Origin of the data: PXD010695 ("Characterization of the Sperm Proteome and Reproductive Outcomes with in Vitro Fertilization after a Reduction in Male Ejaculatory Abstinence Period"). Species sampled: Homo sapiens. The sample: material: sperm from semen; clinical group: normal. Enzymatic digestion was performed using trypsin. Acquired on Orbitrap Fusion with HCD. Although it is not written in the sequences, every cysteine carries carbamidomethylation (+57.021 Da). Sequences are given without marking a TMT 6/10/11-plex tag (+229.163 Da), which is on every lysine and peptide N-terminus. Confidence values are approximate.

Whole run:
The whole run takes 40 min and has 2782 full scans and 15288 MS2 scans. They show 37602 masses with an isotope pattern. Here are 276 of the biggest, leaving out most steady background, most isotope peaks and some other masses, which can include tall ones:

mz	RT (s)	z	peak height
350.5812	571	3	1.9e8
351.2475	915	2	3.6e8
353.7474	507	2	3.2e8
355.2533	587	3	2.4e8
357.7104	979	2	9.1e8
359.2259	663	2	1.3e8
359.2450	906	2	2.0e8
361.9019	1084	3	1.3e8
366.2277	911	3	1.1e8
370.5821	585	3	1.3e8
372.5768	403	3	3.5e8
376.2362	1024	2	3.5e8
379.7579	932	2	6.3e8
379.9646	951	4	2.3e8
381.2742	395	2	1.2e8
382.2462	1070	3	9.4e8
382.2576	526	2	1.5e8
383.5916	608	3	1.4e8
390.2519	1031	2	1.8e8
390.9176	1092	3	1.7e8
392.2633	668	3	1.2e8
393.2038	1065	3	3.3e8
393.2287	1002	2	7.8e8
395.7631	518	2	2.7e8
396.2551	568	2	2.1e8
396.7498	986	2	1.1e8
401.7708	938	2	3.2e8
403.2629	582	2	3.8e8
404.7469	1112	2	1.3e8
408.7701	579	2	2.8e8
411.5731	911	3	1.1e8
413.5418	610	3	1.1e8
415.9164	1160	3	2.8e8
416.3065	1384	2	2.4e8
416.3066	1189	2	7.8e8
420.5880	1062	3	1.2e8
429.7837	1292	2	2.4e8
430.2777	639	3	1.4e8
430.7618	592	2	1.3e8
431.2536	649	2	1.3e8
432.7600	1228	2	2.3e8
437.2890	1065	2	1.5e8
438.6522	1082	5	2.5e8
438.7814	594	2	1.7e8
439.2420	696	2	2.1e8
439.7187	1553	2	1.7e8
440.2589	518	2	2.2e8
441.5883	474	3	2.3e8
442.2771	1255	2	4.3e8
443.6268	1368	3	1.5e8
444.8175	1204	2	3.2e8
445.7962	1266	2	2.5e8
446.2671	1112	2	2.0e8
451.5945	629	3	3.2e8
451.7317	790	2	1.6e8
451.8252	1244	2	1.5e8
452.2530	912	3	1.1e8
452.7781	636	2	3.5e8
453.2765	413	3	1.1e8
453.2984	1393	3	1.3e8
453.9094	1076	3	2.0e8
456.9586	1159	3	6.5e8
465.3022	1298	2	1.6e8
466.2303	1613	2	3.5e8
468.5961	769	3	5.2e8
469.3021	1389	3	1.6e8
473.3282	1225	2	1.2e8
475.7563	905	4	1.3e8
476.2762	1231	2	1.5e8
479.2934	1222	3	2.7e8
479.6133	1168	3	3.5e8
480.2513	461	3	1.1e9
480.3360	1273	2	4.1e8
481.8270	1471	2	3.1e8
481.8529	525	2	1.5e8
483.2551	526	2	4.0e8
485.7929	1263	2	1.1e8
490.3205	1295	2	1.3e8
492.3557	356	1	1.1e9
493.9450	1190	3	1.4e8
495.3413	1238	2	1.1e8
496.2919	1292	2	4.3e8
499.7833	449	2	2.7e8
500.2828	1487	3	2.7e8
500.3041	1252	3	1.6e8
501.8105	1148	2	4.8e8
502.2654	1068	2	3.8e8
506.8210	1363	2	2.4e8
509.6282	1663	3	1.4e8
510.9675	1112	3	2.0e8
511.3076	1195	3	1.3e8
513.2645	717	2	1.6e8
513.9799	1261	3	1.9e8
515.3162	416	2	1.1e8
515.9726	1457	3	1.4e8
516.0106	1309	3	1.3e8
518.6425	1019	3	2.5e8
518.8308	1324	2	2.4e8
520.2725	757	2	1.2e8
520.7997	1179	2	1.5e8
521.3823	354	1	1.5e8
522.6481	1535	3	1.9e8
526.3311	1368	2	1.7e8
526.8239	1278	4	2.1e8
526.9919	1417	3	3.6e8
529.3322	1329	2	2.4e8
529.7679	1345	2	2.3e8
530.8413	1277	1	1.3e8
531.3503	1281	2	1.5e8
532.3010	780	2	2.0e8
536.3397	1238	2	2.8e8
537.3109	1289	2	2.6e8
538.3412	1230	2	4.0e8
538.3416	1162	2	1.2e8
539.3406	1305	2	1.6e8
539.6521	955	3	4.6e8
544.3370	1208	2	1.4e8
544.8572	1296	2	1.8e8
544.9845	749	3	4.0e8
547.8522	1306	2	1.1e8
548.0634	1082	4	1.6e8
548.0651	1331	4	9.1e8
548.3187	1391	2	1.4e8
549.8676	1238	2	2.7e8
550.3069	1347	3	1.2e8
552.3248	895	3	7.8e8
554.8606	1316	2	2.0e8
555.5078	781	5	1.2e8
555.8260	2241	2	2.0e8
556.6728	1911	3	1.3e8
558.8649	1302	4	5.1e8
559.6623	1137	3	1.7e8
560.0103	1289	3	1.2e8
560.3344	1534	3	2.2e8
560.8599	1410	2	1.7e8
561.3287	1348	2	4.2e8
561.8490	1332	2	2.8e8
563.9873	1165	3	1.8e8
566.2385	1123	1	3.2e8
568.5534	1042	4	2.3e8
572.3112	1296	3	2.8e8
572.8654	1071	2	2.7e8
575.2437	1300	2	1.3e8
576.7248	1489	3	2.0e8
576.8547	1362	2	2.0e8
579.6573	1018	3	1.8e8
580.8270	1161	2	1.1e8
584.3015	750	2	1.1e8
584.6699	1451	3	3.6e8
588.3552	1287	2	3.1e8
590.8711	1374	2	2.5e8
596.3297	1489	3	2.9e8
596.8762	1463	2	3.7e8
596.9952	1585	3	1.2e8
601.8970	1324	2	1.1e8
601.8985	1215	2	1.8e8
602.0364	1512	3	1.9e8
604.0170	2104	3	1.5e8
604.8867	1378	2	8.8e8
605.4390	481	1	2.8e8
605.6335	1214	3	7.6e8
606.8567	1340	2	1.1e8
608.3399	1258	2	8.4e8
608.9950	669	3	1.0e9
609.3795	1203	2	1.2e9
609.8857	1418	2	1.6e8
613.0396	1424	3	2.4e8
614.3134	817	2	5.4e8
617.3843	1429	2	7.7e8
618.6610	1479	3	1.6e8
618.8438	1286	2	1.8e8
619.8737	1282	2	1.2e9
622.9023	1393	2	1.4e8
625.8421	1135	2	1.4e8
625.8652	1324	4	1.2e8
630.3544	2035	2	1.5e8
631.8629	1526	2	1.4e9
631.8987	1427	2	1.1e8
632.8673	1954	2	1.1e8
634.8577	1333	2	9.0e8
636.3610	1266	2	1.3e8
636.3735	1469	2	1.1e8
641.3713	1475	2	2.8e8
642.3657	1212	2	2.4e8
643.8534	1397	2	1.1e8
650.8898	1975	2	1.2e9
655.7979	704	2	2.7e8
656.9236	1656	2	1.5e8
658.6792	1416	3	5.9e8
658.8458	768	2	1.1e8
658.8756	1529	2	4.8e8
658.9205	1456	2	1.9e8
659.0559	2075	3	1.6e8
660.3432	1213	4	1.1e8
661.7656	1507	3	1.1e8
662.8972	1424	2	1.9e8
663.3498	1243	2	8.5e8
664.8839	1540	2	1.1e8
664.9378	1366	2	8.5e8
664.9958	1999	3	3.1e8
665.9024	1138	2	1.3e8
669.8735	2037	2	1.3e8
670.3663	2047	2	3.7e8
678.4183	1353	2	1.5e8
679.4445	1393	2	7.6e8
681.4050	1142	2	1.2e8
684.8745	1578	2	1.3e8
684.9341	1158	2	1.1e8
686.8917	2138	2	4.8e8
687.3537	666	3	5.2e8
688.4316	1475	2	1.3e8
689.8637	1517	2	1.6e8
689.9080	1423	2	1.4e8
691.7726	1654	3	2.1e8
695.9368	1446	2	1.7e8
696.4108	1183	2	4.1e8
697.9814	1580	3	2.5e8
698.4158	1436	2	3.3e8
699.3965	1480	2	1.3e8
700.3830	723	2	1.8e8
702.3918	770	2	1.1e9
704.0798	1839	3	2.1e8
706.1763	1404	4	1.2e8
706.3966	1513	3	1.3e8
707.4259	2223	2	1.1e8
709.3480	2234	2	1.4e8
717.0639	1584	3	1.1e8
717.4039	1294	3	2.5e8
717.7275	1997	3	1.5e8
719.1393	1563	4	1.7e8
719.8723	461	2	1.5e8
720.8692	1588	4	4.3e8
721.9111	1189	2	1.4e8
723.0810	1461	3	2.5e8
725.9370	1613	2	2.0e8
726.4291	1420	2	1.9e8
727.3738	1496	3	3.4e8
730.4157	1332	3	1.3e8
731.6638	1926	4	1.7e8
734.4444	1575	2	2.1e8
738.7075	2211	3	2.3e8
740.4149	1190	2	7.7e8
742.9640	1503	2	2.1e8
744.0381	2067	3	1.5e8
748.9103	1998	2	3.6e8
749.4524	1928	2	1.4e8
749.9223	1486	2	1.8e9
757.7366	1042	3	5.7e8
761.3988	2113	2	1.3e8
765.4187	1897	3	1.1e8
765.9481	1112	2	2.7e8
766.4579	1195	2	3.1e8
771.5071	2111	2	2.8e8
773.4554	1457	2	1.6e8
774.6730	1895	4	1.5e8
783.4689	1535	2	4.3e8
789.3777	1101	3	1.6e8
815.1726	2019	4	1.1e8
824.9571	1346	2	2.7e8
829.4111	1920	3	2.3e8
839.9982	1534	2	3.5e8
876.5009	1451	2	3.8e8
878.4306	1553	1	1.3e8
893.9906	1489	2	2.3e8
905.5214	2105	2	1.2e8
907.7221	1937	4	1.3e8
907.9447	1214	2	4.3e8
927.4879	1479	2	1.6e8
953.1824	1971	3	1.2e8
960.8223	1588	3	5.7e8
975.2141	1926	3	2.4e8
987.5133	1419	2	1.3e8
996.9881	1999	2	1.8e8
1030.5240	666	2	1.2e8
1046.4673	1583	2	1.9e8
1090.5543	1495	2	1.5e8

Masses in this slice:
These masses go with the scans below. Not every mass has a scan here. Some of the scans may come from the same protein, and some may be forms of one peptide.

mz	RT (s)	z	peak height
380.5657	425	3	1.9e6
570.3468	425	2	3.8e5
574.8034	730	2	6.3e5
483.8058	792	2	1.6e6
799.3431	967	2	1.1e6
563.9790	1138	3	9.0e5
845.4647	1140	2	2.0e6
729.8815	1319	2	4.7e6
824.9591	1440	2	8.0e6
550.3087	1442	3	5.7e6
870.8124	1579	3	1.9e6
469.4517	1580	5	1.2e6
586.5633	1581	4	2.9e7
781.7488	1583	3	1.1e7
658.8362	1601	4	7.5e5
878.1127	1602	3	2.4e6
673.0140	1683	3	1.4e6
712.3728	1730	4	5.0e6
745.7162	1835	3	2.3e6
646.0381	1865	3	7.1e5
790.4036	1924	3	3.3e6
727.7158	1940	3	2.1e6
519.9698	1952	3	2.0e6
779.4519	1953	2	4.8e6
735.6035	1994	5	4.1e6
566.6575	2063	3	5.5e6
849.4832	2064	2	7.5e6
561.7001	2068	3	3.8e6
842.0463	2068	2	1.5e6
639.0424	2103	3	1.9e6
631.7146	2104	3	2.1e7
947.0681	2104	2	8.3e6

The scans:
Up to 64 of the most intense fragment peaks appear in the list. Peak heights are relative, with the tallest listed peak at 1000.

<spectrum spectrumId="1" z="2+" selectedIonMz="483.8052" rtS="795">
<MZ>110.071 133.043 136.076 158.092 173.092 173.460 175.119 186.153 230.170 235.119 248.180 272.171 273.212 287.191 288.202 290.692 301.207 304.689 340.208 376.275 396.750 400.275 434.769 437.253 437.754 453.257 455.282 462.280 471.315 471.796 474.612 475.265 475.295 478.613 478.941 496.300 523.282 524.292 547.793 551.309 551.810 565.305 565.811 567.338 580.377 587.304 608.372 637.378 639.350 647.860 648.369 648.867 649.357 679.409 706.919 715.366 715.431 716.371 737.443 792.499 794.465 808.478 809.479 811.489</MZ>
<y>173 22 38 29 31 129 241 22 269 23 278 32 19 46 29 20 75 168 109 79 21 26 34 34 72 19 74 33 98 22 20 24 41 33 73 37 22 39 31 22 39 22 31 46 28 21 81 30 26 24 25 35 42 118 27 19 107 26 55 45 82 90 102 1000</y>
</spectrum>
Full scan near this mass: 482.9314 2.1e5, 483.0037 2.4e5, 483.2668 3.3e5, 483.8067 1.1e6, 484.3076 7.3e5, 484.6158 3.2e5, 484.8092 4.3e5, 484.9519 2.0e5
Fragment ions: 175.119 -> y1 +R, 288.202 -> y2 +I, 496.300 -> y4 +HA, 567.338 -> y5 +A, 287.191 -> b1 +G, 400.275 -> b2 +L, 471.315 -> b3 +A, 608.372 -> b4 +H, 304.689 -> b4²⁺, 679.409 -> b5 +A, 340.208 -> b5²⁺, 792.499 -> b6 +I, 396.750 -> b6²⁺, 158.092 -> y1-NH3, 580.377 -> a4, 475.295 -> parent-NH3²⁺, 110.071 -> Imm-H, 230.170 -> tag ion
Possible peptides: {"GLAHAIR": "95%"}
From: Glutathione S-transferase Mu 3 (GSTM3, P21266) (or a close relative)

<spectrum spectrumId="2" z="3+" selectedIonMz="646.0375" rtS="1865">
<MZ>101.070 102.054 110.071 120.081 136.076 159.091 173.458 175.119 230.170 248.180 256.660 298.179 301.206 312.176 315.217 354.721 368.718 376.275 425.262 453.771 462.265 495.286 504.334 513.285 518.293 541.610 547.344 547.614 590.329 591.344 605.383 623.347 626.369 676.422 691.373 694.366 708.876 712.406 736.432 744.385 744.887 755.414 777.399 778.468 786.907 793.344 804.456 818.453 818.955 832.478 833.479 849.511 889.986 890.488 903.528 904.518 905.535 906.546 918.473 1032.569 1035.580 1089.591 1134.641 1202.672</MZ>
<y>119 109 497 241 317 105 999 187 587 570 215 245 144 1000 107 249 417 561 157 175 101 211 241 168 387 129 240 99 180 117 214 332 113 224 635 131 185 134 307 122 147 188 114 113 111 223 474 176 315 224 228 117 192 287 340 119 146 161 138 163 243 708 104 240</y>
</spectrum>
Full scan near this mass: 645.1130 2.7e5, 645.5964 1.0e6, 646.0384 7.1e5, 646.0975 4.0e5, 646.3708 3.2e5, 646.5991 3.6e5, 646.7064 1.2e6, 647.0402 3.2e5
Fragment ions: 175.119 -> y1 +R, 315.217 -> y3²⁺ +KP, 905.535 -> y5 +FE, 591.344 -> y7²⁺ +YL, 712.406 -> y9²⁺ +LE, 818.453 -> y11²⁺ +PD, 301.206 -> b1 +A, 513.285 -> b3 +PD, 626.369 -> b4 +L, 755.414 -> b5 +E, 918.473 -> b6 +Y, 102.054 -> Imm-E, 120.081 -> Imm-F, 136.076 -> Imm-Y, 230.170 -> tag ion, 818.955 -> y11²⁺ M+1, 906.546 -> y5 M+1
Possible peptides: {"APDLEYLFEKPR": "90%"}
From: Succinate dehydrogenase assembly factor 2, mitochondrial (SDHAF2, Q9NX18)

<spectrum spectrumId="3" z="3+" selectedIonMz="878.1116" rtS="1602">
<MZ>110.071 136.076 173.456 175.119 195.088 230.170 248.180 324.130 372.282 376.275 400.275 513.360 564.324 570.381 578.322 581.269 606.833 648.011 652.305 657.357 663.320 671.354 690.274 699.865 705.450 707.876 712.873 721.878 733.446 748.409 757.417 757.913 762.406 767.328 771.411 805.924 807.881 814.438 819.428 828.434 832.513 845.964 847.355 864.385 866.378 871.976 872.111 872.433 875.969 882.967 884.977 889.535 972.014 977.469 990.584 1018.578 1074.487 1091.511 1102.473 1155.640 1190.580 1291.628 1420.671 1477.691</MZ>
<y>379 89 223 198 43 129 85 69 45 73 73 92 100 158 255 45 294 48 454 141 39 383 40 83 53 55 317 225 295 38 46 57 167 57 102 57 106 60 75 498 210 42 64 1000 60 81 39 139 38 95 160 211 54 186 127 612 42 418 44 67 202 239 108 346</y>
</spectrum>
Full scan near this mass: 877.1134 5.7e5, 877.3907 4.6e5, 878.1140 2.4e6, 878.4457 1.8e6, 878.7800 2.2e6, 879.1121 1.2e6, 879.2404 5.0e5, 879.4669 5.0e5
Fragment ions: 175.119 -> y1 +R, 581.269 -> y4 +YQD, 652.305 -> y5 +A, 767.328 -> y6 +D, 864.385 -> y7 +P, 977.469 -> y8 +I, 1091.511 -> y9 +N, 1190.580 -> y10 +V, 1291.628 -> y11 +T, 1420.671 -> y12 +E, 1477.691 -> y13 +G, 807.881 -> y14²⁺ +H, 400.275 -> b2 +GI, 513.360 -> b3 +I, 570.381 -> b4 +G, 733.446 -> b5 +Y, 832.513 -> b6 +V, 889.535 -> b7 +G, 1018.578 -> b8 +E, 1155.640 -> b9 +H, 578.322 -> b9²⁺, 606.833 -> b10²⁺ +G, 671.354 -> b11²⁺ +E, 721.878 -> b12²⁺ +T, 771.411 -> b13²⁺ +V, 828.434 -> b14²⁺ +N, 884.977 -> b15²⁺ +I, 847.355 -> y7-NH3, 1074.487 -> y9-NH3, 712.873 -> b12-H2O²⁺, 762.406 -> b13-H2O²⁺, 819.428 -> b14-H2O²⁺, 875.969 -> b15-H2O²⁺, 372.282 -> a2, 705.450 -> a5, 990.584 -> a8, 872.111 -> parent-H2O³⁺, 872.433 -> parent-NH3³⁺, 195.088 -> internal HG, 324.130 -> internal GEH, 690.274 -> internal PDAYQD, 110.071 -> Imm-H, 136.076 -> Imm-Y, 230.170 -> tag ion
Possible peptides: {"GIIGYVGEHGETVNIPDAYQDR": "99%"}
From: Dual 3',5'-cyclic-AMP and -GMP phosphodiesterase 11A (PDE11A, Q9HCR9)

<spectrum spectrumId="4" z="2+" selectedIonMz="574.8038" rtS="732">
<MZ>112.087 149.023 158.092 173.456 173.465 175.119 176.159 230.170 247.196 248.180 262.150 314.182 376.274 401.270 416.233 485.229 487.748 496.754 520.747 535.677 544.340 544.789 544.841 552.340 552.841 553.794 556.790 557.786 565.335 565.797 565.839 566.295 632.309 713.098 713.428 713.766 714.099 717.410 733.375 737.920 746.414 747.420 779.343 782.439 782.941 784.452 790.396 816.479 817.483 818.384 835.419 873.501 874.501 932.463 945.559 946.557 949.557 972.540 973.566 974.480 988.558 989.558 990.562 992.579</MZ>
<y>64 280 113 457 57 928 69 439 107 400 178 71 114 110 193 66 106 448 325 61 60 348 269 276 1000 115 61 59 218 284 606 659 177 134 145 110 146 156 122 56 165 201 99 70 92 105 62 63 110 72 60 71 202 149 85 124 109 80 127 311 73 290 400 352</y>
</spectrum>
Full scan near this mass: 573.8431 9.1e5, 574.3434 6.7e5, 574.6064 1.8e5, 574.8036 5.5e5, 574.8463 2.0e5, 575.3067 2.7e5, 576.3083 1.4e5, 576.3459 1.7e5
Fragment ions: 175.119 -> y1 +R, 733.375 -> y5, 416.233 -> b2 +AD, 632.309 -> b4 +SE, 818.384 -> b5 +W, 974.480 -> b6 +R, 487.748 -> b6²⁺, 158.092 -> y1-NH3, 790.396 -> a5, 565.797 -> parent-H2O²⁺, 566.295 -> parent-NH3²⁺, 112.087 -> Imm-R-NH3, 230.170 -> tag ion
Possible peptides: {"ADSEWRR": "75%"}
From: Eukaryotic translation initiation factor 3 subunit A (EIF3A, Q14152) (or a close relative), if the peptide is right

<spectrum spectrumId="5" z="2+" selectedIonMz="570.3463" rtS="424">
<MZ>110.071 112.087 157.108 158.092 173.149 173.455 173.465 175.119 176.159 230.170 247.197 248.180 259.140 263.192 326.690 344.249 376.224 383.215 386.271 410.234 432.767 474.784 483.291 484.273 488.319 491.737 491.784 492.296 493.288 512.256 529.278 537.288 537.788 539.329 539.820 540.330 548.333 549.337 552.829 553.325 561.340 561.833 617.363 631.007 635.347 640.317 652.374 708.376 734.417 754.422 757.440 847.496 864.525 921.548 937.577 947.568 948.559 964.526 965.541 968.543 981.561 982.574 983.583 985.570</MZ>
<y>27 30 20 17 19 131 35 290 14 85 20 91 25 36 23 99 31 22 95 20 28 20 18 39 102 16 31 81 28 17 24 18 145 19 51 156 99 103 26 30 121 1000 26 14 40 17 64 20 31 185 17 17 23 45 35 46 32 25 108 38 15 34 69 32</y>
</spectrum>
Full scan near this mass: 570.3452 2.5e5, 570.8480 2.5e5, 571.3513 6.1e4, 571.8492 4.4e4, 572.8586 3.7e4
Fragment ions: 175.119 -> y1 +R, 488.319 -> y4 +VLT, 617.363 -> y5 +E, 754.422 -> y6 +H, 386.271 -> b1 +R, 652.374 -> b3 +HE, 376.224 -> b4²⁺ +V, 864.525 -> b5 +L, 432.767 -> b5²⁺, 483.291 -> b6²⁺ +T, 157.108 -> y1-H2O, 158.092 -> y1-NH3, 259.140 -> y2-NH3, 635.347 -> b3-NH3, 734.417 -> b4-NH3, 847.496 -> b5-NH3, 947.568 -> b6-H2O, 561.340 -> parent-H2O²⁺, 561.833 -> parent-NH3²⁺, 110.071 -> Imm-H, 112.087 -> Imm-R-NH3, 230.170 -> tag ion
Possible peptides: {"RHEVLTR": "99%"}
From: Rab-like protein 3 (RABL3, Q5HYI8)

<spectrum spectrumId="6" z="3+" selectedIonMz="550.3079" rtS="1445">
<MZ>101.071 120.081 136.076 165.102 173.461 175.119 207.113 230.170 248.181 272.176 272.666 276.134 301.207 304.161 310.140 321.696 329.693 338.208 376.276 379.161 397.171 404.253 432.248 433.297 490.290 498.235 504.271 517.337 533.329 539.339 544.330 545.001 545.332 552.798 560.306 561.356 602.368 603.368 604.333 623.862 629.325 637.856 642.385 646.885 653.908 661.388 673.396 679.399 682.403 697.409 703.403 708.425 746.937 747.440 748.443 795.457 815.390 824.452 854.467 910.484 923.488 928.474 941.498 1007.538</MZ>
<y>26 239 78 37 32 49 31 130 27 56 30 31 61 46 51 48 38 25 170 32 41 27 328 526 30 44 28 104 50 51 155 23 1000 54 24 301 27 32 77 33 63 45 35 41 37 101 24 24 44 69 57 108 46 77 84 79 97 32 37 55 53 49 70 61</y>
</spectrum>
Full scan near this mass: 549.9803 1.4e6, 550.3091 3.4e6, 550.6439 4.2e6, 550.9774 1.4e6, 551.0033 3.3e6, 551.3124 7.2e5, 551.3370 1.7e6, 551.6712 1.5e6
Fragment ions: 376.276 -> y1 +K, 433.297 -> y2 +G, 561.356 -> y3 +Q, 708.425 -> y4 +F, 795.457 -> y5 +S, 910.484 -> y6 +N(+0.98), 1007.538 -> y7 +P, 504.271 -> y7²⁺, 552.798 -> y8²⁺ +P, 301.207 -> b1 +A, 432.248 -> b2 +M, 545.332 -> b3 +L, 642.385 -> b4 +P, 854.467 -> b6 +PN(+0.98), 941.498 -> b7 +S, 544.330 -> y3-NH3, 272.666 -> y3-NH3²⁺, 923.488 -> b7-H2O, 404.253 -> a2, 517.337 -> a3, 276.134 -> internal FQ, 310.140 -> internal PPN(+0.98), 397.171 -> internal PPN(+0.98)S, 101.071 -> Imm-Q, 120.081 -> Imm-F, 230.170 -> tag ion
Possible peptides: {"AMLPPN(+0.98)SFQGK": "99%"}
From: 2,4-dienoyl-CoA reductase [(3E)-enoyl-CoA-producing], mitochondrial (DECR1, Q16698)

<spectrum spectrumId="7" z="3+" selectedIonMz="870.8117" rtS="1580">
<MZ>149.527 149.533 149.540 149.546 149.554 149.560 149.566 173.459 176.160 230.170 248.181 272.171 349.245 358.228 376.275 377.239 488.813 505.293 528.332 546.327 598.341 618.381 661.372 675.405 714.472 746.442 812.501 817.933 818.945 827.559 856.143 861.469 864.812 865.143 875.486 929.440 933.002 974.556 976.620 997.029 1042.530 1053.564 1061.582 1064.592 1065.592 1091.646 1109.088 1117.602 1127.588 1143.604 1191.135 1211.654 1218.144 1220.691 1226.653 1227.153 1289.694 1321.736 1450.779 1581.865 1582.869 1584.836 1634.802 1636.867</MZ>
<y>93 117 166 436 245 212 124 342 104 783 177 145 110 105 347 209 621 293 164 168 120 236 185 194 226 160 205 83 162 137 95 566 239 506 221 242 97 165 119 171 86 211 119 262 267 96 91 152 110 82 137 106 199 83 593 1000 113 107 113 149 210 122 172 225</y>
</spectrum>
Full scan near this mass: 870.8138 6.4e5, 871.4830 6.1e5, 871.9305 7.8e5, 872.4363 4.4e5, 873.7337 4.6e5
Fragment ions: 376.275 -> y1 +K, 976.620 -> y4 +NKE, 488.813 -> y4²⁺, 1091.646 -> y5 +D, 546.327 -> y5²⁺, 1220.691 -> y6 +E, 1321.736 -> y7 +T, 661.372 -> y7²⁺, 1450.779 -> y8 +E, 1636.867 -> y10 +SV, 818.945 -> y10²⁺, 875.486 -> y11²⁺ +I, 933.002 -> y12²⁺ +D, 997.029 -> y13²⁺ +Q, 1117.602 -> y15²⁺ +QI, 377.239 -> b1 +F, 505.293 -> b2 +Q, 618.381 -> b3 +I, 746.442 -> b4 +Q, 861.469 -> b5 +D, 974.556 -> b6 +I, 1061.582 -> b7 +S, 1289.694 -> b9 +VE, 1634.802 -> b12 +TED, 1053.564 -> b14²⁺ +NK, 349.245 -> a1, 864.812 -> parent-H2O³⁺, 865.143 -> parent-NH3³⁺, 230.170 -> tag ion
Possible peptides: {"FQIQDISVETEDNKEK": "99%"}
From: Spectrin beta chain, non-erythrocytic 1 (SPTBN1, Q01082) (or a close relative)

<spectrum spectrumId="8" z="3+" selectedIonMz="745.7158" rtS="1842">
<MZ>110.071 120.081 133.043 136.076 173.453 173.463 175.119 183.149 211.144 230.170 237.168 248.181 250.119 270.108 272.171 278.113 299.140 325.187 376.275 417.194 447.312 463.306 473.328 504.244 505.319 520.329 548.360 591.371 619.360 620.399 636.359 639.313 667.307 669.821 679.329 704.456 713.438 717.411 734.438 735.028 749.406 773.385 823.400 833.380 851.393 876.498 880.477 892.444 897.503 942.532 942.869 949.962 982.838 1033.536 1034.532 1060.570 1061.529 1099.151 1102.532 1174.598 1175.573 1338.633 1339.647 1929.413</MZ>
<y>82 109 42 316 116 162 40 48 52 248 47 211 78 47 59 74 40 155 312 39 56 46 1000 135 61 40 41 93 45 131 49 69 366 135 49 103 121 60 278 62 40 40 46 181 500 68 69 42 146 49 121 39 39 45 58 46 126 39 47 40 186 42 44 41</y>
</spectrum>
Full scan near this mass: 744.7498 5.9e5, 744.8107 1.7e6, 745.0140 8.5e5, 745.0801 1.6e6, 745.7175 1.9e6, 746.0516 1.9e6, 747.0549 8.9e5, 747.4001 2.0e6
Fragment ions: 376.275 -> y1 +K, 473.328 -> y2 +P, 237.168 -> y2²⁺, 620.399 -> y3 +F, 734.438 -> y4 +N, 897.503 -> y5 +Y, 1060.570 -> y6 +Y, 504.244 -> b2 +NC, 667.307 -> b3 +Y, 851.393 -> b5 +PS, 1061.529 -> b7 +PL, 1175.573 -> b8 +N, 1338.633 -> b9 +Y, 717.411 -> y4-NH3, 880.477 -> y5-NH3, 833.380 -> b5-H2O, 639.313 -> a3, 823.400 -> a5, 1033.536 -> a7, 183.149 -> internal PL-CO, 211.144 -> internal PL, 250.119 -> internal NY-CO, 278.113 -> internal NY, 325.187 -> internal PLN, 120.081 -> Imm-F, 133.043 -> Imm-C(cam), 136.076 -> Imm-Y, 230.170 -> tag ion, 1034.532 -> a7 M+1, 1339.647 -> b9 M+1
Possible peptides: {"NCYPSPLNYYNFPK": "99%"}
From: Methionine aminopeptidase 1 (METAP1, P53582)

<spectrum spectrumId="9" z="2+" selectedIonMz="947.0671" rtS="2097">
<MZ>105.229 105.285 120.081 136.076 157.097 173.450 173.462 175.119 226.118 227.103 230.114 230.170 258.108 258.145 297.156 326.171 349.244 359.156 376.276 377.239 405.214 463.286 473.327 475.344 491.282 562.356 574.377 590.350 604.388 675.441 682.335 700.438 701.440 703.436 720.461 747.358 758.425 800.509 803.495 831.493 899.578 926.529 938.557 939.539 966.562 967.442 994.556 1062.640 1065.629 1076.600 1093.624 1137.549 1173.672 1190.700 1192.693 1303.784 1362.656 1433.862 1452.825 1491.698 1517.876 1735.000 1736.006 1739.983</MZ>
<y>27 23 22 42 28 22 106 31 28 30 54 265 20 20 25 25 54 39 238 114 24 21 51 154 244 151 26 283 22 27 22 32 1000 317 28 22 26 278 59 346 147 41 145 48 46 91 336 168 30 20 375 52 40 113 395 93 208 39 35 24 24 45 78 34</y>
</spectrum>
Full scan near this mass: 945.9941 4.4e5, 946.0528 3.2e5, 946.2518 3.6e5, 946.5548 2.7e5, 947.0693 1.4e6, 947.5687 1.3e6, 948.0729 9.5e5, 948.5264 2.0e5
Fragment ions: 376.276 -> y1 +K, 475.344 -> y2 +V, 604.388 -> y3 +E, 701.440 -> y4 +P, 800.509 -> y5 +V, 899.578 -> y6 +V, 1062.640 -> y7 +Y, 1190.700 -> y8 +Q, 1303.784 -> y9 +L, 377.239 -> b1 +F, 491.282 -> b2 +N, 590.350 -> b3 +V, 703.436 -> b4 +L, 831.493 -> b5 +Q, 994.556 -> b6 +Y, 1093.624 -> b7 +V, 1192.693 -> b8 +V, 1173.672 -> y8-NH3, 1076.600 -> b7-NH3, 349.244 -> a1, 463.286 -> a2, 562.356 -> a3, 675.441 -> a4, 803.495 -> a5, 966.562 -> a6, 1065.629 -> a7, 938.557 -> parent-NH3²⁺, 227.103 -> internal PE, 326.171 -> internal VPE, 405.214 -> internal LQY, 120.081 -> Imm-F, 136.076 -> Imm-Y, 230.170 -> tag ion
Possible peptides: {"FNVLQYVVPEVK": "99%"}
From: Eukaryotic translation initiation factor 3 subunit A (EIF3A, Q14152)

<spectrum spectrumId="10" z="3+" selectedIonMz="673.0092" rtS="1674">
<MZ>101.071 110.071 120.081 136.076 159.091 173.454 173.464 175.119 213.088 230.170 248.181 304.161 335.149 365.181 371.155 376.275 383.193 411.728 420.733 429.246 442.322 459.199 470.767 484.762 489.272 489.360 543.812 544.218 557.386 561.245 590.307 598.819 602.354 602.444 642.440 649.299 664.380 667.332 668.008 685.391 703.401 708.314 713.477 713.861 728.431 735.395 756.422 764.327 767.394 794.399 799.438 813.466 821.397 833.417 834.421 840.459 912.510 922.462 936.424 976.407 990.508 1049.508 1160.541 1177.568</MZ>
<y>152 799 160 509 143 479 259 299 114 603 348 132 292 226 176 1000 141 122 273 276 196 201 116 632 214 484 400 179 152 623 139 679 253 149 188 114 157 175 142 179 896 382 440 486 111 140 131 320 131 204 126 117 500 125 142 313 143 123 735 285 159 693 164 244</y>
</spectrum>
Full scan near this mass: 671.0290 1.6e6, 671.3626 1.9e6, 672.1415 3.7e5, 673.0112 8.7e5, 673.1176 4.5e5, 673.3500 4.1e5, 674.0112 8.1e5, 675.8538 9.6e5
Fragment ions: 175.119 -> y1 +R, 335.149 -> y2 +C, 561.245 -> y4 +PE, 708.314 -> y5 +F, 821.397 -> y6 +L, 936.424 -> y7 +D, 1049.508 -> y8 +L, 1177.568 -> y9 +Q, 489.272 -> b2 +MQ, 602.354 -> b3 +L, 703.401 -> b4 +T, 840.459 -> b5 +H, 420.733 -> b5²⁺, 484.762 -> b6²⁺ +Q, 598.819 -> b8²⁺ +LD, 544.218 -> y4-NH3, 1160.541 -> y9-NH3, 649.299 -> y10-NH3²⁺, 685.391 -> b4-H2O, 411.728 -> b5-H2O²⁺, 590.307 -> b8-NH3²⁺, 667.332 -> parent-NH3³⁺, 101.071 -> Imm-Q, 110.071 -> Imm-H, 120.081 -> Imm-F, 230.170 -> tag ion
Possible peptides: {"MQLTHQLDLFPECR": "99%"}
From: EKC/KEOPS complex subunit TPRKB (TPRKB, Q9Y3C4)

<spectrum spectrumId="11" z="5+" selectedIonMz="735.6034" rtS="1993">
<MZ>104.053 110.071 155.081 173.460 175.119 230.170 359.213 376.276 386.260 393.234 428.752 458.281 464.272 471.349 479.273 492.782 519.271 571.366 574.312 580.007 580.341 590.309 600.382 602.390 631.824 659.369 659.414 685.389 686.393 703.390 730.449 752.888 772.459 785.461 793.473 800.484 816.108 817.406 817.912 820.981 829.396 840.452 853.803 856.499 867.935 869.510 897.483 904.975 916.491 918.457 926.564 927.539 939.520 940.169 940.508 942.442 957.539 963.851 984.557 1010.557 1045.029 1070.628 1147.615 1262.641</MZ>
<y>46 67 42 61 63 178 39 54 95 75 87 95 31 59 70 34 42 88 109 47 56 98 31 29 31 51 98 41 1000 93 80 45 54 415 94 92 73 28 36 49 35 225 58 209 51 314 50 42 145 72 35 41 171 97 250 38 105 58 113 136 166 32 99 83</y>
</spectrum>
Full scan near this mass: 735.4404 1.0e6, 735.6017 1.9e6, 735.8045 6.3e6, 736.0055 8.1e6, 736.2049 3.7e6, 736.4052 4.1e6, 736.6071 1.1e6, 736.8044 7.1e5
Fragment ions: 175.119 -> y1 +R, 519.271 -> y4 +CIA, 590.309 -> y5 +A, 703.390 -> y6 +L, 840.452 -> y7 +H, 939.520 -> y8 +V, 1010.557 -> y9 +A, 1147.615 -> y10 +H, 574.312 -> y10²⁺, 1262.641 -> y11 +D, 631.824 -> y11²⁺, 752.888 -> y13²⁺ +EI, 817.406 -> y14²⁺ +E, 867.935 -> y15²⁺ +T, 918.457 -> y16²⁺ +T, 1045.029 -> y19²⁺ +PGV, 816.108 -> y20³⁺ +K, 853.803 -> y21³⁺ +I, 897.483 -> y22³⁺ +M, 916.491 -> y23³⁺ +G, 940.169 -> y24³⁺ +A, 963.851 -> y25³⁺ +A, 359.213 -> b1 +E, 458.281 -> b2 +V, 571.366 -> b3 +L, 686.393 -> b4 +D, 785.461 -> b5 +V, 856.499 -> b6 +A, 927.539 -> b7 +A, 984.557 -> b8 +G, 793.473 -> b11²⁺ +MIK, 155.081 -> internal PG, 471.349 -> internal IK, 602.390 -> internal MIK, 659.414 -> internal GMIK, 104.053 -> Imm-M, 110.071 -> Imm-H, 230.170 -> tag ion, 817.912 -> y14²⁺ M+1, 940.508 -> y24³⁺ M+1
Possible peptides: {"EVLDVAAGMIKPGVTTEEIDHAVHLACIAR": "99%"}
From: Methionine aminopeptidase 1 (METAP1, P53582)

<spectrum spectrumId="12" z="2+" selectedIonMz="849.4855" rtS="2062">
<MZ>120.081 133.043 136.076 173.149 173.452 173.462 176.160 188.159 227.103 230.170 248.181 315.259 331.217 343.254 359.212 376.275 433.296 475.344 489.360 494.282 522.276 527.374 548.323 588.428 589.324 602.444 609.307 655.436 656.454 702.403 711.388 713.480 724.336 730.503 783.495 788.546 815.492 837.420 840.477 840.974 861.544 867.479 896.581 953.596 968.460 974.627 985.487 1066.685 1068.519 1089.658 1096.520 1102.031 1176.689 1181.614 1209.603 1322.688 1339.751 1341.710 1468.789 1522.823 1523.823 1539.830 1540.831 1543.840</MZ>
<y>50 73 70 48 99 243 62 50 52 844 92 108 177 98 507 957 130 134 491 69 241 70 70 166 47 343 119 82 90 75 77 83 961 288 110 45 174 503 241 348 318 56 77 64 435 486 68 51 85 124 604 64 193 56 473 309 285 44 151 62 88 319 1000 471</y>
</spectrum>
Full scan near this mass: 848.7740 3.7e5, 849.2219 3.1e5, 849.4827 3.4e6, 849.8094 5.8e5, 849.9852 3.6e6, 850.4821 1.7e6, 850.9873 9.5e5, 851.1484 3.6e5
Fragment ions: 376.275 -> y1 +K, 489.360 -> y2 +L, 602.444 -> y3 +L, 730.503 -> y4 +Q, 861.544 -> y5 +M, 974.627 -> y6 +L, 1089.658 -> y7 +D, 1176.689 -> y8 +S, 1339.751 -> y9 +Y, 359.212 -> b1 +E, 522.276 -> b2 +Y, 609.307 -> b3 +S, 724.336 -> b4 +D, 837.420 -> b5 +L, 968.460 -> b6 +M, 1096.520 -> b7 +Q, 1209.603 -> b8 +L, 1322.688 -> b9 +L, 713.480 -> y4-NH3, 331.217 -> a1, 494.282 -> a2, 1068.519 -> a7, 1181.614 -> a8, 840.477 -> parent-H2O²⁺, 840.974 -> parent-NH3²⁺, 136.076 -> Imm-Y, 230.170 -> tag ion
Possible peptides: {"EYSDLMQLLK": "99%"}
From: Dual 3',5'-cyclic-AMP and -GMP phosphodiesterase 11A (PDE11A, Q9HCR9)

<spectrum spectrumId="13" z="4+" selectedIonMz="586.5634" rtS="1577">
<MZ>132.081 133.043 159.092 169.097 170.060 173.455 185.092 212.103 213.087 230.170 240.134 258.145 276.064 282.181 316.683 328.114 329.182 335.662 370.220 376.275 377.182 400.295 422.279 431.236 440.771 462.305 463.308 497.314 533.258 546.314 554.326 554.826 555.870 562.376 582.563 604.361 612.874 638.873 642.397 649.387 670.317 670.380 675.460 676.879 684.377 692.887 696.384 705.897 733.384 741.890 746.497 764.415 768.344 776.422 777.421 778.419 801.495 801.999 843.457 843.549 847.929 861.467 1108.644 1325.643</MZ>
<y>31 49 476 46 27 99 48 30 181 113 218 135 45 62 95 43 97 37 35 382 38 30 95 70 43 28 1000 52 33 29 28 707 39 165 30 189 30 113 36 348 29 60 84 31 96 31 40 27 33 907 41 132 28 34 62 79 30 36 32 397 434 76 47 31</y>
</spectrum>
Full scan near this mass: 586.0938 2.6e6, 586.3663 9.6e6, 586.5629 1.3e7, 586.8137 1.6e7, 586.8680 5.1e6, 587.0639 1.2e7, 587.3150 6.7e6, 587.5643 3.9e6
Fragment ions: 376.275 -> y1 +K, 463.308 -> y2 +S, 649.387 -> y3 +W, 764.415 -> y4 +D, 861.467 -> y5 +P, 431.236 -> y5²⁺, 440.771 -> b5²⁺, 497.314 -> b6²⁺ +L, 1108.644 -> b7 +D, 554.826 -> b7²⁺, 370.220 -> b7³⁺, 604.361 -> b8²⁺ +V, 684.377 -> b9²⁺ +C, 741.890 -> b10²⁺ +D, 847.929 -> b12²⁺ +PD, 316.683 -> y3-NH3²⁺, 843.457 -> y5-H2O, 546.314 -> b7-NH3²⁺, 185.092 -> internal DP-CO, 213.087 -> internal DP, 276.064 -> internal CD, 328.114 -> internal DPD, 133.043 -> Imm-C(cam), 159.092 -> Imm-W, 230.170 -> tag ion
Possible peptides: {"LRPHFLDVCDPDWSK": "99%"}
From: Phospholipid phosphatase 1 (PLPP1, O14494)

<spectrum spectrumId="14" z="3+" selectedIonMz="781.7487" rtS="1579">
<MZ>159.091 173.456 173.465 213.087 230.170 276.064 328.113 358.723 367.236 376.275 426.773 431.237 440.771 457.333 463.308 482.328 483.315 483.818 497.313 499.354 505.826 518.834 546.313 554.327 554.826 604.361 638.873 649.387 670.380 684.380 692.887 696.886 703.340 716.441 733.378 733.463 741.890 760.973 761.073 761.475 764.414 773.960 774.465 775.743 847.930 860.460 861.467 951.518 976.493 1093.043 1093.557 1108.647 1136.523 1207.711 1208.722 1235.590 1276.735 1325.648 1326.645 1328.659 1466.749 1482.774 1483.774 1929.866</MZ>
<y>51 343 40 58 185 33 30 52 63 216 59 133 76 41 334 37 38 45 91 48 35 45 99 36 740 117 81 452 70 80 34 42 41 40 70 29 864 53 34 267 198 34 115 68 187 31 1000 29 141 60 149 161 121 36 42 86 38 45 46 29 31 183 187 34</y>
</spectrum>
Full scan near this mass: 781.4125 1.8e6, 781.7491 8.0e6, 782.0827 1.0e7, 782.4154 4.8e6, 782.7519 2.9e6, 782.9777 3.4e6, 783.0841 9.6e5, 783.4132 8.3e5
The same neutral mass as scan 13, in a different charge state and at about the same time. Shared peaks include that scan's b10²⁺, b12²⁺, y1, y2, y3, y4, y5 and y5²⁺.
Fragment ions: 376.275 -> y1 +K, 463.308 -> y2 +S, 649.387 -> y3 +W, 764.414 -> y4 +D, 861.467 -> y5 +P, 431.237 -> y5²⁺, 976.493 -> y6 +D, 1136.523 -> y7 +C, 1235.590 -> y8 +V, 499.354 -> b2 +LR, 733.463 -> b4 +PH, 367.236 -> b4²⁺, 440.771 -> b5²⁺ +F, 497.313 -> b6²⁺ +L, 1108.647 -> b7 +D, 554.826 -> b7²⁺, 1207.711 -> b8 +V, 604.361 -> b8²⁺, 684.380 -> b9²⁺ +C, 1482.774 -> b10 +D, 741.890 -> b10²⁺, 847.930 -> b12²⁺ +PD, 482.328 -> b2-NH3, 716.441 -> b4-NH3, 358.723 -> b4-NH3²⁺, 546.313 -> b7-NH3²⁺, 733.378 -> b10-NH3²⁺, 775.743 -> parent-H2O³⁺, 213.087 -> internal DP, 276.064 -> internal CD, 328.113 -> internal DPD, 159.091 -> Imm-W, 230.170 -> tag ion, 1208.722 -> b8 M+1, 1483.774 -> b10 M+1
Possible peptides: {"LRPHFLDVCDPDWSK": "99%"}
From: Phospholipid phosphatase 1 (PLPP1, O14494)

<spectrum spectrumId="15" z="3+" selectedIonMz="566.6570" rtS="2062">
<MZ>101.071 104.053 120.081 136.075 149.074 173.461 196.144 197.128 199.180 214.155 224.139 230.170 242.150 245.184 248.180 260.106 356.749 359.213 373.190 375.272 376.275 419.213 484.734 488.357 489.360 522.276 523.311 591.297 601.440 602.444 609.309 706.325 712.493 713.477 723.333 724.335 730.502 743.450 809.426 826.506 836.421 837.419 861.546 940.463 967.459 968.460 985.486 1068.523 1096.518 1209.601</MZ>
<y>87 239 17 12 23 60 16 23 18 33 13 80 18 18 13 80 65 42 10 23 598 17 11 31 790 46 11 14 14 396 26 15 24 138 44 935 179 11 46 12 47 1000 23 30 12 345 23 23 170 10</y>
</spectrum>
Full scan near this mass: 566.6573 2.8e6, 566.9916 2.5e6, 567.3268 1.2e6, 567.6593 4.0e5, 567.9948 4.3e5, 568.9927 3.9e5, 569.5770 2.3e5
Same neutral mass as scan 12, in a different charge state and at about the same time. The peaks in common include scan 12's b6, b7, b8, y1, y2, y3, y4 and y5.
Fragment ions: 376.275 -> y1 +K, 489.360 -> y2 +L, 245.184 -> y2²⁺, 602.444 -> y3 +L, 730.502 -> y4 +Q, 861.546 -> y5 +M, 359.213 -> b1 +E, 522.276 -> b2 +Y, 609.309 -> b3 +S, 724.335 -> b4 +D, 837.419 -> b5 +L, 968.460 -> b6 +M, 1096.518 -> b7 +Q, 1209.601 -> b8 +L, 712.493 -> y4-H2O, 713.477 -> y4-NH3, 591.297 -> b3-H2O, 706.325 -> b4-H2O, 809.426 -> a5, 940.463 -> a6, 1068.523 -> a7, 214.155 -> internal QL-CO, 242.150 -> internal QL, 260.106 -> internal MQ, 373.190 -> internal LMQ, 101.071 -> Imm-Q, 104.053 -> Imm-M, 136.075 -> Imm-Y, 230.170 -> tag ion
Possible peptides: {"EYSDLMQLLK": "99%"}
From: Dual 3',5'-cyclic-AMP and -GMP phosphodiesterase 11A (PDE11A, Q9HCR9)

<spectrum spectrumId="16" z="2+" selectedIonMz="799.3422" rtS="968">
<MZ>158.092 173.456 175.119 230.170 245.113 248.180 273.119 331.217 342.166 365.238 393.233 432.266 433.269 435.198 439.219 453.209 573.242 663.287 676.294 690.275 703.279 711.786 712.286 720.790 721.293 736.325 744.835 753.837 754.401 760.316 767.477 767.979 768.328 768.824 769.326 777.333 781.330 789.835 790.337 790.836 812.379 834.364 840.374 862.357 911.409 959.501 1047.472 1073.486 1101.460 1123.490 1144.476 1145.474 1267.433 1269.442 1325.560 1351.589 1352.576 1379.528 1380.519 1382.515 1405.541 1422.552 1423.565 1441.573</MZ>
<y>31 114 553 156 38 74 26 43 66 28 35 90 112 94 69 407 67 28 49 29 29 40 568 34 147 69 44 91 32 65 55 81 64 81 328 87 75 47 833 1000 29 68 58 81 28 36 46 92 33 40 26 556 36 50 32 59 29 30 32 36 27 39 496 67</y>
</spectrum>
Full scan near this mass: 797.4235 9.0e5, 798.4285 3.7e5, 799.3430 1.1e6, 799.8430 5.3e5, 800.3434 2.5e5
Fragment ions: nothing assigned
Possible peptides: no peptide assigned

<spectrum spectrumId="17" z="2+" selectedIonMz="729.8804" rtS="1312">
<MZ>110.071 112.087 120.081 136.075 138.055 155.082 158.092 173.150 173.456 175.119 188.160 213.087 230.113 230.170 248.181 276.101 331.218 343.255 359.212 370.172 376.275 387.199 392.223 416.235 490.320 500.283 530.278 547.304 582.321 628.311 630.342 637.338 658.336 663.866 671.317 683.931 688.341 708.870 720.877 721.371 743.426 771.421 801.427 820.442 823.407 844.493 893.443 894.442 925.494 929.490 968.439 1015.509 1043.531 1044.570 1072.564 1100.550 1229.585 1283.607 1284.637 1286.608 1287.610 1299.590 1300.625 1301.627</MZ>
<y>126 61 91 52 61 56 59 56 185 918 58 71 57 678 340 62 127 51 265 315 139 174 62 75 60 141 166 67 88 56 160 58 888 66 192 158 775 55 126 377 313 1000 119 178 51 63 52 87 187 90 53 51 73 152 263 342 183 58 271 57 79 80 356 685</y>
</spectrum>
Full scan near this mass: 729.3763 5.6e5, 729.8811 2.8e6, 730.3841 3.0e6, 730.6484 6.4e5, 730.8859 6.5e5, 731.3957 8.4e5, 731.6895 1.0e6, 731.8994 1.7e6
Fragment ions: 175.119 -> y1 +R, 387.199 -> y3 +PD, 688.341 -> y6 +PGF, 801.427 -> y7 +I, 929.490 -> y8 +Q, 1043.531 -> y9 +N, 1100.550 -> y10 +G, 359.212 -> b1 +E, 416.235 -> b2 +G, 530.278 -> b3 +N, 658.336 -> b4 +Q, 771.421 -> b5 +I, 925.494 -> b7 +PG, 1072.564 -> b8 +F, 1284.637 -> b10 +PD, 158.092 -> y1-NH3, 370.172 -> y3-NH3, 671.317 -> y6-NH3, 331.218 -> a1, 630.342 -> a4, 743.426 -> a5, 1044.570 -> a8, 720.877 -> parent-H2O²⁺, 721.371 -> parent-NH3²⁺, 155.082 -> internal PG, 213.087 -> internal PD, 112.087 -> Imm-R-NH3, 120.081 -> Imm-F, 230.170 -> tag ion
Possible peptides: {"EGNQIPGFPDR": "99%"}
From: Rab-like protein 3 (RABL3, Q5HYI8)

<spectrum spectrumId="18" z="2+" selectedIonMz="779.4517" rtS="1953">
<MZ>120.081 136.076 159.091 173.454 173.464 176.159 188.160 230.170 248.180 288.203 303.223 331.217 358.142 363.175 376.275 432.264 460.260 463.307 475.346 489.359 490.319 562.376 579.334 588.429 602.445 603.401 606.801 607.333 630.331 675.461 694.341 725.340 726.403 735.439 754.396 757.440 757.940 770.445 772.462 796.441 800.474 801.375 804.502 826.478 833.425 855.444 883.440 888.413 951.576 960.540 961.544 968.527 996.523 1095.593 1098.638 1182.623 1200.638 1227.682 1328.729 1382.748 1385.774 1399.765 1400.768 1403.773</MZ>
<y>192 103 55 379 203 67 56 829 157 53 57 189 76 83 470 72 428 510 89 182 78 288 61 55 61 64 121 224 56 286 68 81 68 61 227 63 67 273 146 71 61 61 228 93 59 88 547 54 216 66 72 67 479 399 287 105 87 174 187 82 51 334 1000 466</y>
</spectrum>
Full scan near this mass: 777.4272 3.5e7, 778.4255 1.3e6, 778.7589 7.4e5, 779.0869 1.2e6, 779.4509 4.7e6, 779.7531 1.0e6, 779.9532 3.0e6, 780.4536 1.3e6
Fragment ions: 376.275 -> y1 +K, 463.307 -> y2 +S, 562.376 -> y3 +V, 675.461 -> y4 +L, 804.502 -> y5 +E, 951.576 -> y6 +F, 1098.638 -> y7 +F, 1227.682 -> y8 +E, 331.217 -> b1 +T, 460.260 -> b2 +E, 607.333 -> b3 +F, 754.396 -> b4 +F, 883.440 -> b5 +E, 996.523 -> b6 +L, 1095.593 -> b7 +V, 1182.623 -> b8 +S, 303.223 -> a1, 432.264 -> a2, 579.334 -> a3, 726.403 -> a4, 855.444 -> a5, 968.527 -> a6, 770.445 -> parent-H2O²⁺, 120.081 -> Imm-F, 230.170 -> tag ion
Possible peptides: {"TEFFELVSK": "99%"}
From: Dual 3',5'-cyclic-AMP and -GMP phosphodiesterase 11A (PDE11A, Q9HCR9)

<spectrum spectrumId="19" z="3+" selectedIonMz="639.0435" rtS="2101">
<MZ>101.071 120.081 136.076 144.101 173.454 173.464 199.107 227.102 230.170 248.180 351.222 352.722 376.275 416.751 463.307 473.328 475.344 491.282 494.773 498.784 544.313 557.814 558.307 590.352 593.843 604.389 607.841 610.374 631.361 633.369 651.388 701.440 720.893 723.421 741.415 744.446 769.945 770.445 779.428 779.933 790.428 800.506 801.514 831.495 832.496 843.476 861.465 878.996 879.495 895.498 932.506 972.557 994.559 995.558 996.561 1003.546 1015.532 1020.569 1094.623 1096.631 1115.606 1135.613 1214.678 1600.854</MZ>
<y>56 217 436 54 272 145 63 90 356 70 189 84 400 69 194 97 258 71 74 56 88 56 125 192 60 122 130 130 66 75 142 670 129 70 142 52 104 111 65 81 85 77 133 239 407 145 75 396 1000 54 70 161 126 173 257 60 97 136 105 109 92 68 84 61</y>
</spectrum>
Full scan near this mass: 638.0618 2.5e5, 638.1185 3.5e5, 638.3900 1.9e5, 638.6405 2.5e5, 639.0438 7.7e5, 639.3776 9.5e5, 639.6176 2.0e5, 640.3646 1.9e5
Fragment ions: nothing assigned
Possible peptides: unknown

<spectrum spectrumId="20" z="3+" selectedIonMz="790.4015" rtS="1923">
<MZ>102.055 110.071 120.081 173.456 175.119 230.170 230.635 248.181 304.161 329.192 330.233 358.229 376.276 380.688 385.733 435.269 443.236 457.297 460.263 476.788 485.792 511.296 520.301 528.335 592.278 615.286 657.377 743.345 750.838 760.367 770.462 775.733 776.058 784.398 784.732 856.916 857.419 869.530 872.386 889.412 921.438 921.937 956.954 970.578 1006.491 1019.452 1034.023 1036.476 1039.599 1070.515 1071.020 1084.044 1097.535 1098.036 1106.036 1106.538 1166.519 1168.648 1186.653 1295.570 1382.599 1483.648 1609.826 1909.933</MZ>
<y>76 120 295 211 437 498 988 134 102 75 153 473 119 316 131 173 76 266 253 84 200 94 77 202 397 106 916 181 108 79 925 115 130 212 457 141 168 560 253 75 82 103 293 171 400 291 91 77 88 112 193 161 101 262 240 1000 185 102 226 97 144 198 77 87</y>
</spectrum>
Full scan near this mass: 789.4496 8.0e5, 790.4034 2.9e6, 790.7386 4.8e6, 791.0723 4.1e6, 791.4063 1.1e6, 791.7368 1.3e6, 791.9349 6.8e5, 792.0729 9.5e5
Fragment ions: 175.119 -> y1 +R, 304.161 -> y2 +E, 460.263 -> y3 +R, 230.635 -> y3²⁺, 760.367 -> y6 +QGD, 380.688 -> y6²⁺, 889.412 -> y7 +E, 1036.476 -> y8 +F, 592.278 -> y9²⁺ +F, 750.838 -> y12²⁺ +TSE, 856.916 -> y14²⁺ +LV, 921.438 -> y15²⁺ +E, 956.954 -> y16²⁺ +A, 1006.491 -> y17²⁺ +V, 358.229 -> b1 +Q, 457.297 -> b2 +V, 528.335 -> b3 +A, 657.377 -> b4 +E, 770.462 -> b5 +L, 869.530 -> b6 +V, 970.578 -> b7 +T, 1186.653 -> b9 +SE, 1609.826 -> b12 +FFE, 1909.933 -> b15 +QGD, 1098.036 -> b17²⁺ +RE, 443.236 -> y3-NH3, 615.286 -> y5-NH3, 743.345 -> y6-NH3, 872.386 -> y7-NH3, 1019.452 -> y8-NH3, 1166.519 -> y9-NH3, 1295.570 -> y10-NH3, 1382.599 -> y11-NH3, 1483.648 -> y12-NH3, 1039.599 -> b8-H2O, 1168.648 -> b9-H2O, 330.233 -> a1, 784.398 -> parent-H2O³⁺, 784.732 -> parent-NH3³⁺, 102.055 -> Imm-E, 120.081 -> Imm-F, 230.170 -> tag ion, 857.419 -> y14²⁺ M+1, 921.937 -> y15²⁺ M+1
Possible peptides: {"QVAELVTSEFFEQGDRER": "99%"}
From: Dual 3',5'-cyclic-AMP and -GMP phosphodiesterase 11A (PDE11A, Q9HCR9)

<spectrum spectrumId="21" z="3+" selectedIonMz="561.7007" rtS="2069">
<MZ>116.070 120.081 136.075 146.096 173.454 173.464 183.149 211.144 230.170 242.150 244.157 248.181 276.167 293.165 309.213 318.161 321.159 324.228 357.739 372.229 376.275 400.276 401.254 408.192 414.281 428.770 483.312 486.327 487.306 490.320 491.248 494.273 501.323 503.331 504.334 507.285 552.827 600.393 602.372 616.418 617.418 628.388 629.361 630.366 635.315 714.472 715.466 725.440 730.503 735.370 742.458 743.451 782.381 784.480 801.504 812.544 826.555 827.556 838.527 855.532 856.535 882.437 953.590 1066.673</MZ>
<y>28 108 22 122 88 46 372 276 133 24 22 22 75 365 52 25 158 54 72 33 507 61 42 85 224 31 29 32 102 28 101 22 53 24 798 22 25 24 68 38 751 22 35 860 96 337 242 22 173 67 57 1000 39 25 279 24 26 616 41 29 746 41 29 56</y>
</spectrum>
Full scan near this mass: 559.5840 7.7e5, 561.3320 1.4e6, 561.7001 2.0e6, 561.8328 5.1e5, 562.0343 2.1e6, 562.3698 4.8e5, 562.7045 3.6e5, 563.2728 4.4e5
Fragment ions: 376.275 -> y1 +K, 504.334 -> y2 +Q, 617.418 -> y3 +L, 309.213 -> y3²⁺, 730.503 -> y4 +I, 827.556 -> y5 +P, 414.281 -> y5²⁺, 400.276 -> b2 +GI, 501.323 -> b3 +T, 630.366 -> b4 +E, 743.451 -> b5 +I, 856.535 -> b6 +L, 953.590 -> b7 +P, 1066.673 -> b8 +I, 486.327 -> y2-H2O, 487.306 -> y2-NH3, 244.157 -> y2-NH3²⁺, 600.393 -> y3-NH3, 483.312 -> b3-H2O, 725.440 -> b5-H2O, 838.527 -> b6-H2O, 602.372 -> a4, 183.149 -> internal LP-CO, 211.144 -> internal LP, 242.150 -> internal LQ, 324.228 -> internal ILP, 230.170 -> tag ion
Possible peptides: {"GITEILPILQK": "99%"}
From: Cilia- and flagella-associated protein 54 (CFAP54, Q96N23)

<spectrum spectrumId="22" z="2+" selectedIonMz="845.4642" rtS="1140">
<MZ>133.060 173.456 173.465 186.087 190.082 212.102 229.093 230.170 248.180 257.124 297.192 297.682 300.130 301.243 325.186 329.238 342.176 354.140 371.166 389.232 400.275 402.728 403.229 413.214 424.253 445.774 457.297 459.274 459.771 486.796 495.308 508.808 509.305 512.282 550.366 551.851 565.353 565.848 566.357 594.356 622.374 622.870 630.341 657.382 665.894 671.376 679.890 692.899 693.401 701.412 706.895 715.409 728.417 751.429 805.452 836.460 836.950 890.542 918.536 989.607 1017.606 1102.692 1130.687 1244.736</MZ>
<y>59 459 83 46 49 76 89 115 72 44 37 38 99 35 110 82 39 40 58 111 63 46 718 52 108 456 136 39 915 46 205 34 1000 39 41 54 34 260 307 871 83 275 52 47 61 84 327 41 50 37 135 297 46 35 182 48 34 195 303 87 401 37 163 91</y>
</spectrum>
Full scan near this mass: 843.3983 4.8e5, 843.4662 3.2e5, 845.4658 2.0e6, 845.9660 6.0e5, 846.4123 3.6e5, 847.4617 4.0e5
Fragment ions: 133.060 -> y1 +N, 190.082 -> y2 +G, 329.238 -> b1 +V, 400.275 -> b2 +A, 457.297 -> b3 +G, 594.356 -> b4 +H, 805.452 -> b6 +PN, 918.536 -> b7 +I, 459.771 -> b7²⁺, 1017.606 -> b8 +V, 509.305 -> b8²⁺, 1130.687 -> b9 +I, 565.848 -> b9²⁺, 1244.736 -> b10 +N, 622.870 -> b10²⁺, 679.890 -> b11²⁺ +N, 715.409 -> b12²⁺ +A, 671.376 -> b11-NH3²⁺, 706.895 -> b12-NH3²⁺, 301.243 -> a1, 566.357 -> a4, 890.542 -> a7, 989.607 -> a8, 1102.692 -> a9, 836.460 -> parent-H2O²⁺, 836.950 -> parent-NH3²⁺, 186.087 -> internal NA, 212.102 -> internal PN, 229.093 -> internal NN, 257.124 -> internal NAA, 300.130 -> internal NNA, 325.186 -> internal PNI, 342.176 -> internal INN, 371.166 -> internal NNAA, 413.214 -> internal INNA, 424.253 -> internal PNIV, 230.170 -> tag ion
Possible peptides: {"VAGHPNIVINNAAGN": "99%"}
From: 2,4-dienoyl-CoA reductase [(3E)-enoyl-CoA-producing], mitochondrial (DECR1, Q16698)

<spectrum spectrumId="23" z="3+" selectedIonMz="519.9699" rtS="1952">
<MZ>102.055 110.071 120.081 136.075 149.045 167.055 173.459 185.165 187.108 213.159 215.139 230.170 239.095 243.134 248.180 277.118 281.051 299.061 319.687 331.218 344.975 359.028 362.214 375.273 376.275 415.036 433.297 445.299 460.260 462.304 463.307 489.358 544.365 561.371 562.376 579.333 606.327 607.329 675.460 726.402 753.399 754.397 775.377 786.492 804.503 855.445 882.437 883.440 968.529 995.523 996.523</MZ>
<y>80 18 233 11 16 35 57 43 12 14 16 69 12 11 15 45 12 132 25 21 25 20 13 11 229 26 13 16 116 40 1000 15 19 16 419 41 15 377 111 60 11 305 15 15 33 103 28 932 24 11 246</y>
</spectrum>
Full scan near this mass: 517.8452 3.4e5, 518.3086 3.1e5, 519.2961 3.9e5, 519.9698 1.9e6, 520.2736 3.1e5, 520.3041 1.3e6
Same neutral mass as scan 18, in a different charge state and at about the same time. The peaks in common include scan 18's b4, b5, b6, y1, y2, y3, y4 and y5.
Fragment ions: 376.275 -> y1 +K, 463.307 -> y2 +S, 562.376 -> y3 +V, 675.460 -> y4 +L, 804.503 -> y5 +E, 331.218 -> b1 +T, 460.260 -> b2 +E, 607.329 -> b3 +F, 754.397 -> b4 +F, 883.440 -> b5 +E, 996.523 -> b6 +L, 445.299 -> y2-H2O, 544.365 -> y3-H2O, 786.492 -> y5-H2O, 579.333 -> a3, 726.402 -> a4, 855.445 -> a5, 968.529 -> a6, 185.165 -> internal LV-CO, 187.108 -> internal VS, 213.159 -> internal LV, 215.139 -> internal EL-CO, 243.134 -> internal EL, 277.118 -> internal EF, 102.055 -> Imm-E, 120.081 -> Imm-F, 230.170 -> tag ion
Possible peptides: {"TEFFELVSK": "99%"}
From: Dual 3',5'-cyclic-AMP and -GMP phosphodiesterase 11A (PDE11A, Q9HCR9)

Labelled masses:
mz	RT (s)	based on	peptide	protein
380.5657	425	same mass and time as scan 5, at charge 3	RHEVLTR	RABL3
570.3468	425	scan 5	RHEVLTR	RABL3
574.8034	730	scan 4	ADSEWRR (uncertain)	EIF3A (or a close relative), if the peptide is right
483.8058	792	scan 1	GLAHAIR	GSTM3 (or a close relative)
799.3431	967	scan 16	unknown	-
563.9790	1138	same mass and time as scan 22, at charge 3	VAGHPNIVINNAAGN	DECR1
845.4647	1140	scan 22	VAGHPNIVINNAAGN	DECR1
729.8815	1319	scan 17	EGNQIPGFPDR	RABL3
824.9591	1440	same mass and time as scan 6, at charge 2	AMLPPN(+0.98)SFQGK	DECR1
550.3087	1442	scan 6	AMLPPN(+0.98)SFQGK	DECR1
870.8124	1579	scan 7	FQIQDISVETEDNKEK	SPTBN1 (or a close relative)
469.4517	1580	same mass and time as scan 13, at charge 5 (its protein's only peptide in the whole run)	LRPHFLDVCDPDWSK	PLPP1 (rests on one peptide)
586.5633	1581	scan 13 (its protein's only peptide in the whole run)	LRPHFLDVCDPDWSK	PLPP1 (rests on one peptide)
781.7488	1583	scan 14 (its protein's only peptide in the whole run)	LRPHFLDVCDPDWSK	PLPP1 (rests on one peptide)
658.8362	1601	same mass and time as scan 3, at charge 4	GIIGYVGEHGETVNIPDAYQDR	PDE11A
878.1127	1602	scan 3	GIIGYVGEHGETVNIPDAYQDR	PDE11A
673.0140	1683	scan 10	MQLTHQLDLFPECR	TPRKB
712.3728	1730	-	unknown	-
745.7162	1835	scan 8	NCYPSPLNYYNFPK	METAP1
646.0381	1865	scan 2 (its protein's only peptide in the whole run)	APDLEYLFEKPR	SDHAF2 (rests on one peptide)
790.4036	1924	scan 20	QVAELVTSEFFEQGDRER	PDE11A
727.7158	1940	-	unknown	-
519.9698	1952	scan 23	TEFFELVSK	PDE11A
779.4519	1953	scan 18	TEFFELVSK	PDE11A
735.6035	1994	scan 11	EVLDVAAGMIKPGVTTEEIDHAVHLACIAR	METAP1
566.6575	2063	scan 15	EYSDLMQLLK	PDE11A
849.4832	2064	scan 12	EYSDLMQLLK	PDE11A
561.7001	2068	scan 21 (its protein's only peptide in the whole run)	GITEILPILQK	CFAP54 (rests on one peptide)
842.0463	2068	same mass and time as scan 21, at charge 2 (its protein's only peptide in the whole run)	GITEILPILQK	CFAP54 (rests on one peptide)
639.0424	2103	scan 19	unknown	-
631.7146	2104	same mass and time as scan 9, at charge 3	FNVLQYVVPEVK	EIF3A
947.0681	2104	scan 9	FNVLQYVVPEVK	EIF3A

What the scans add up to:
- Scans 3, 12, 15, 18, 20 and 23: 4 peptides of Dual 3',5'-cyclic-AMP and -GMP phosphodiesterase 11A (PDE11A, Q9HCR9). These scans cover residues 285-306, 760-769, 785-793 and 829-846 of its 933 residues.
- Scans 5 and 17: 2 peptides of Rab-like protein 3 (RABL3, Q5HYI8). These scans cover residues 157-163 and 212-222 of its 236 residues.
- Scans 6 and 22: 2 peptides of 2,4-dienoyl-CoA reductase [(3E)-enoyl-CoA-producing], mitochondrial (DECR1, Q16698). These scans cover residues 50-60 and 134-148 of its 335 residues.
- Scans 8 and 11: 2 peptides of Methionine aminopeptidase 1 (METAP1, P53582). These scans cover residues 148-191 of its 386 residues.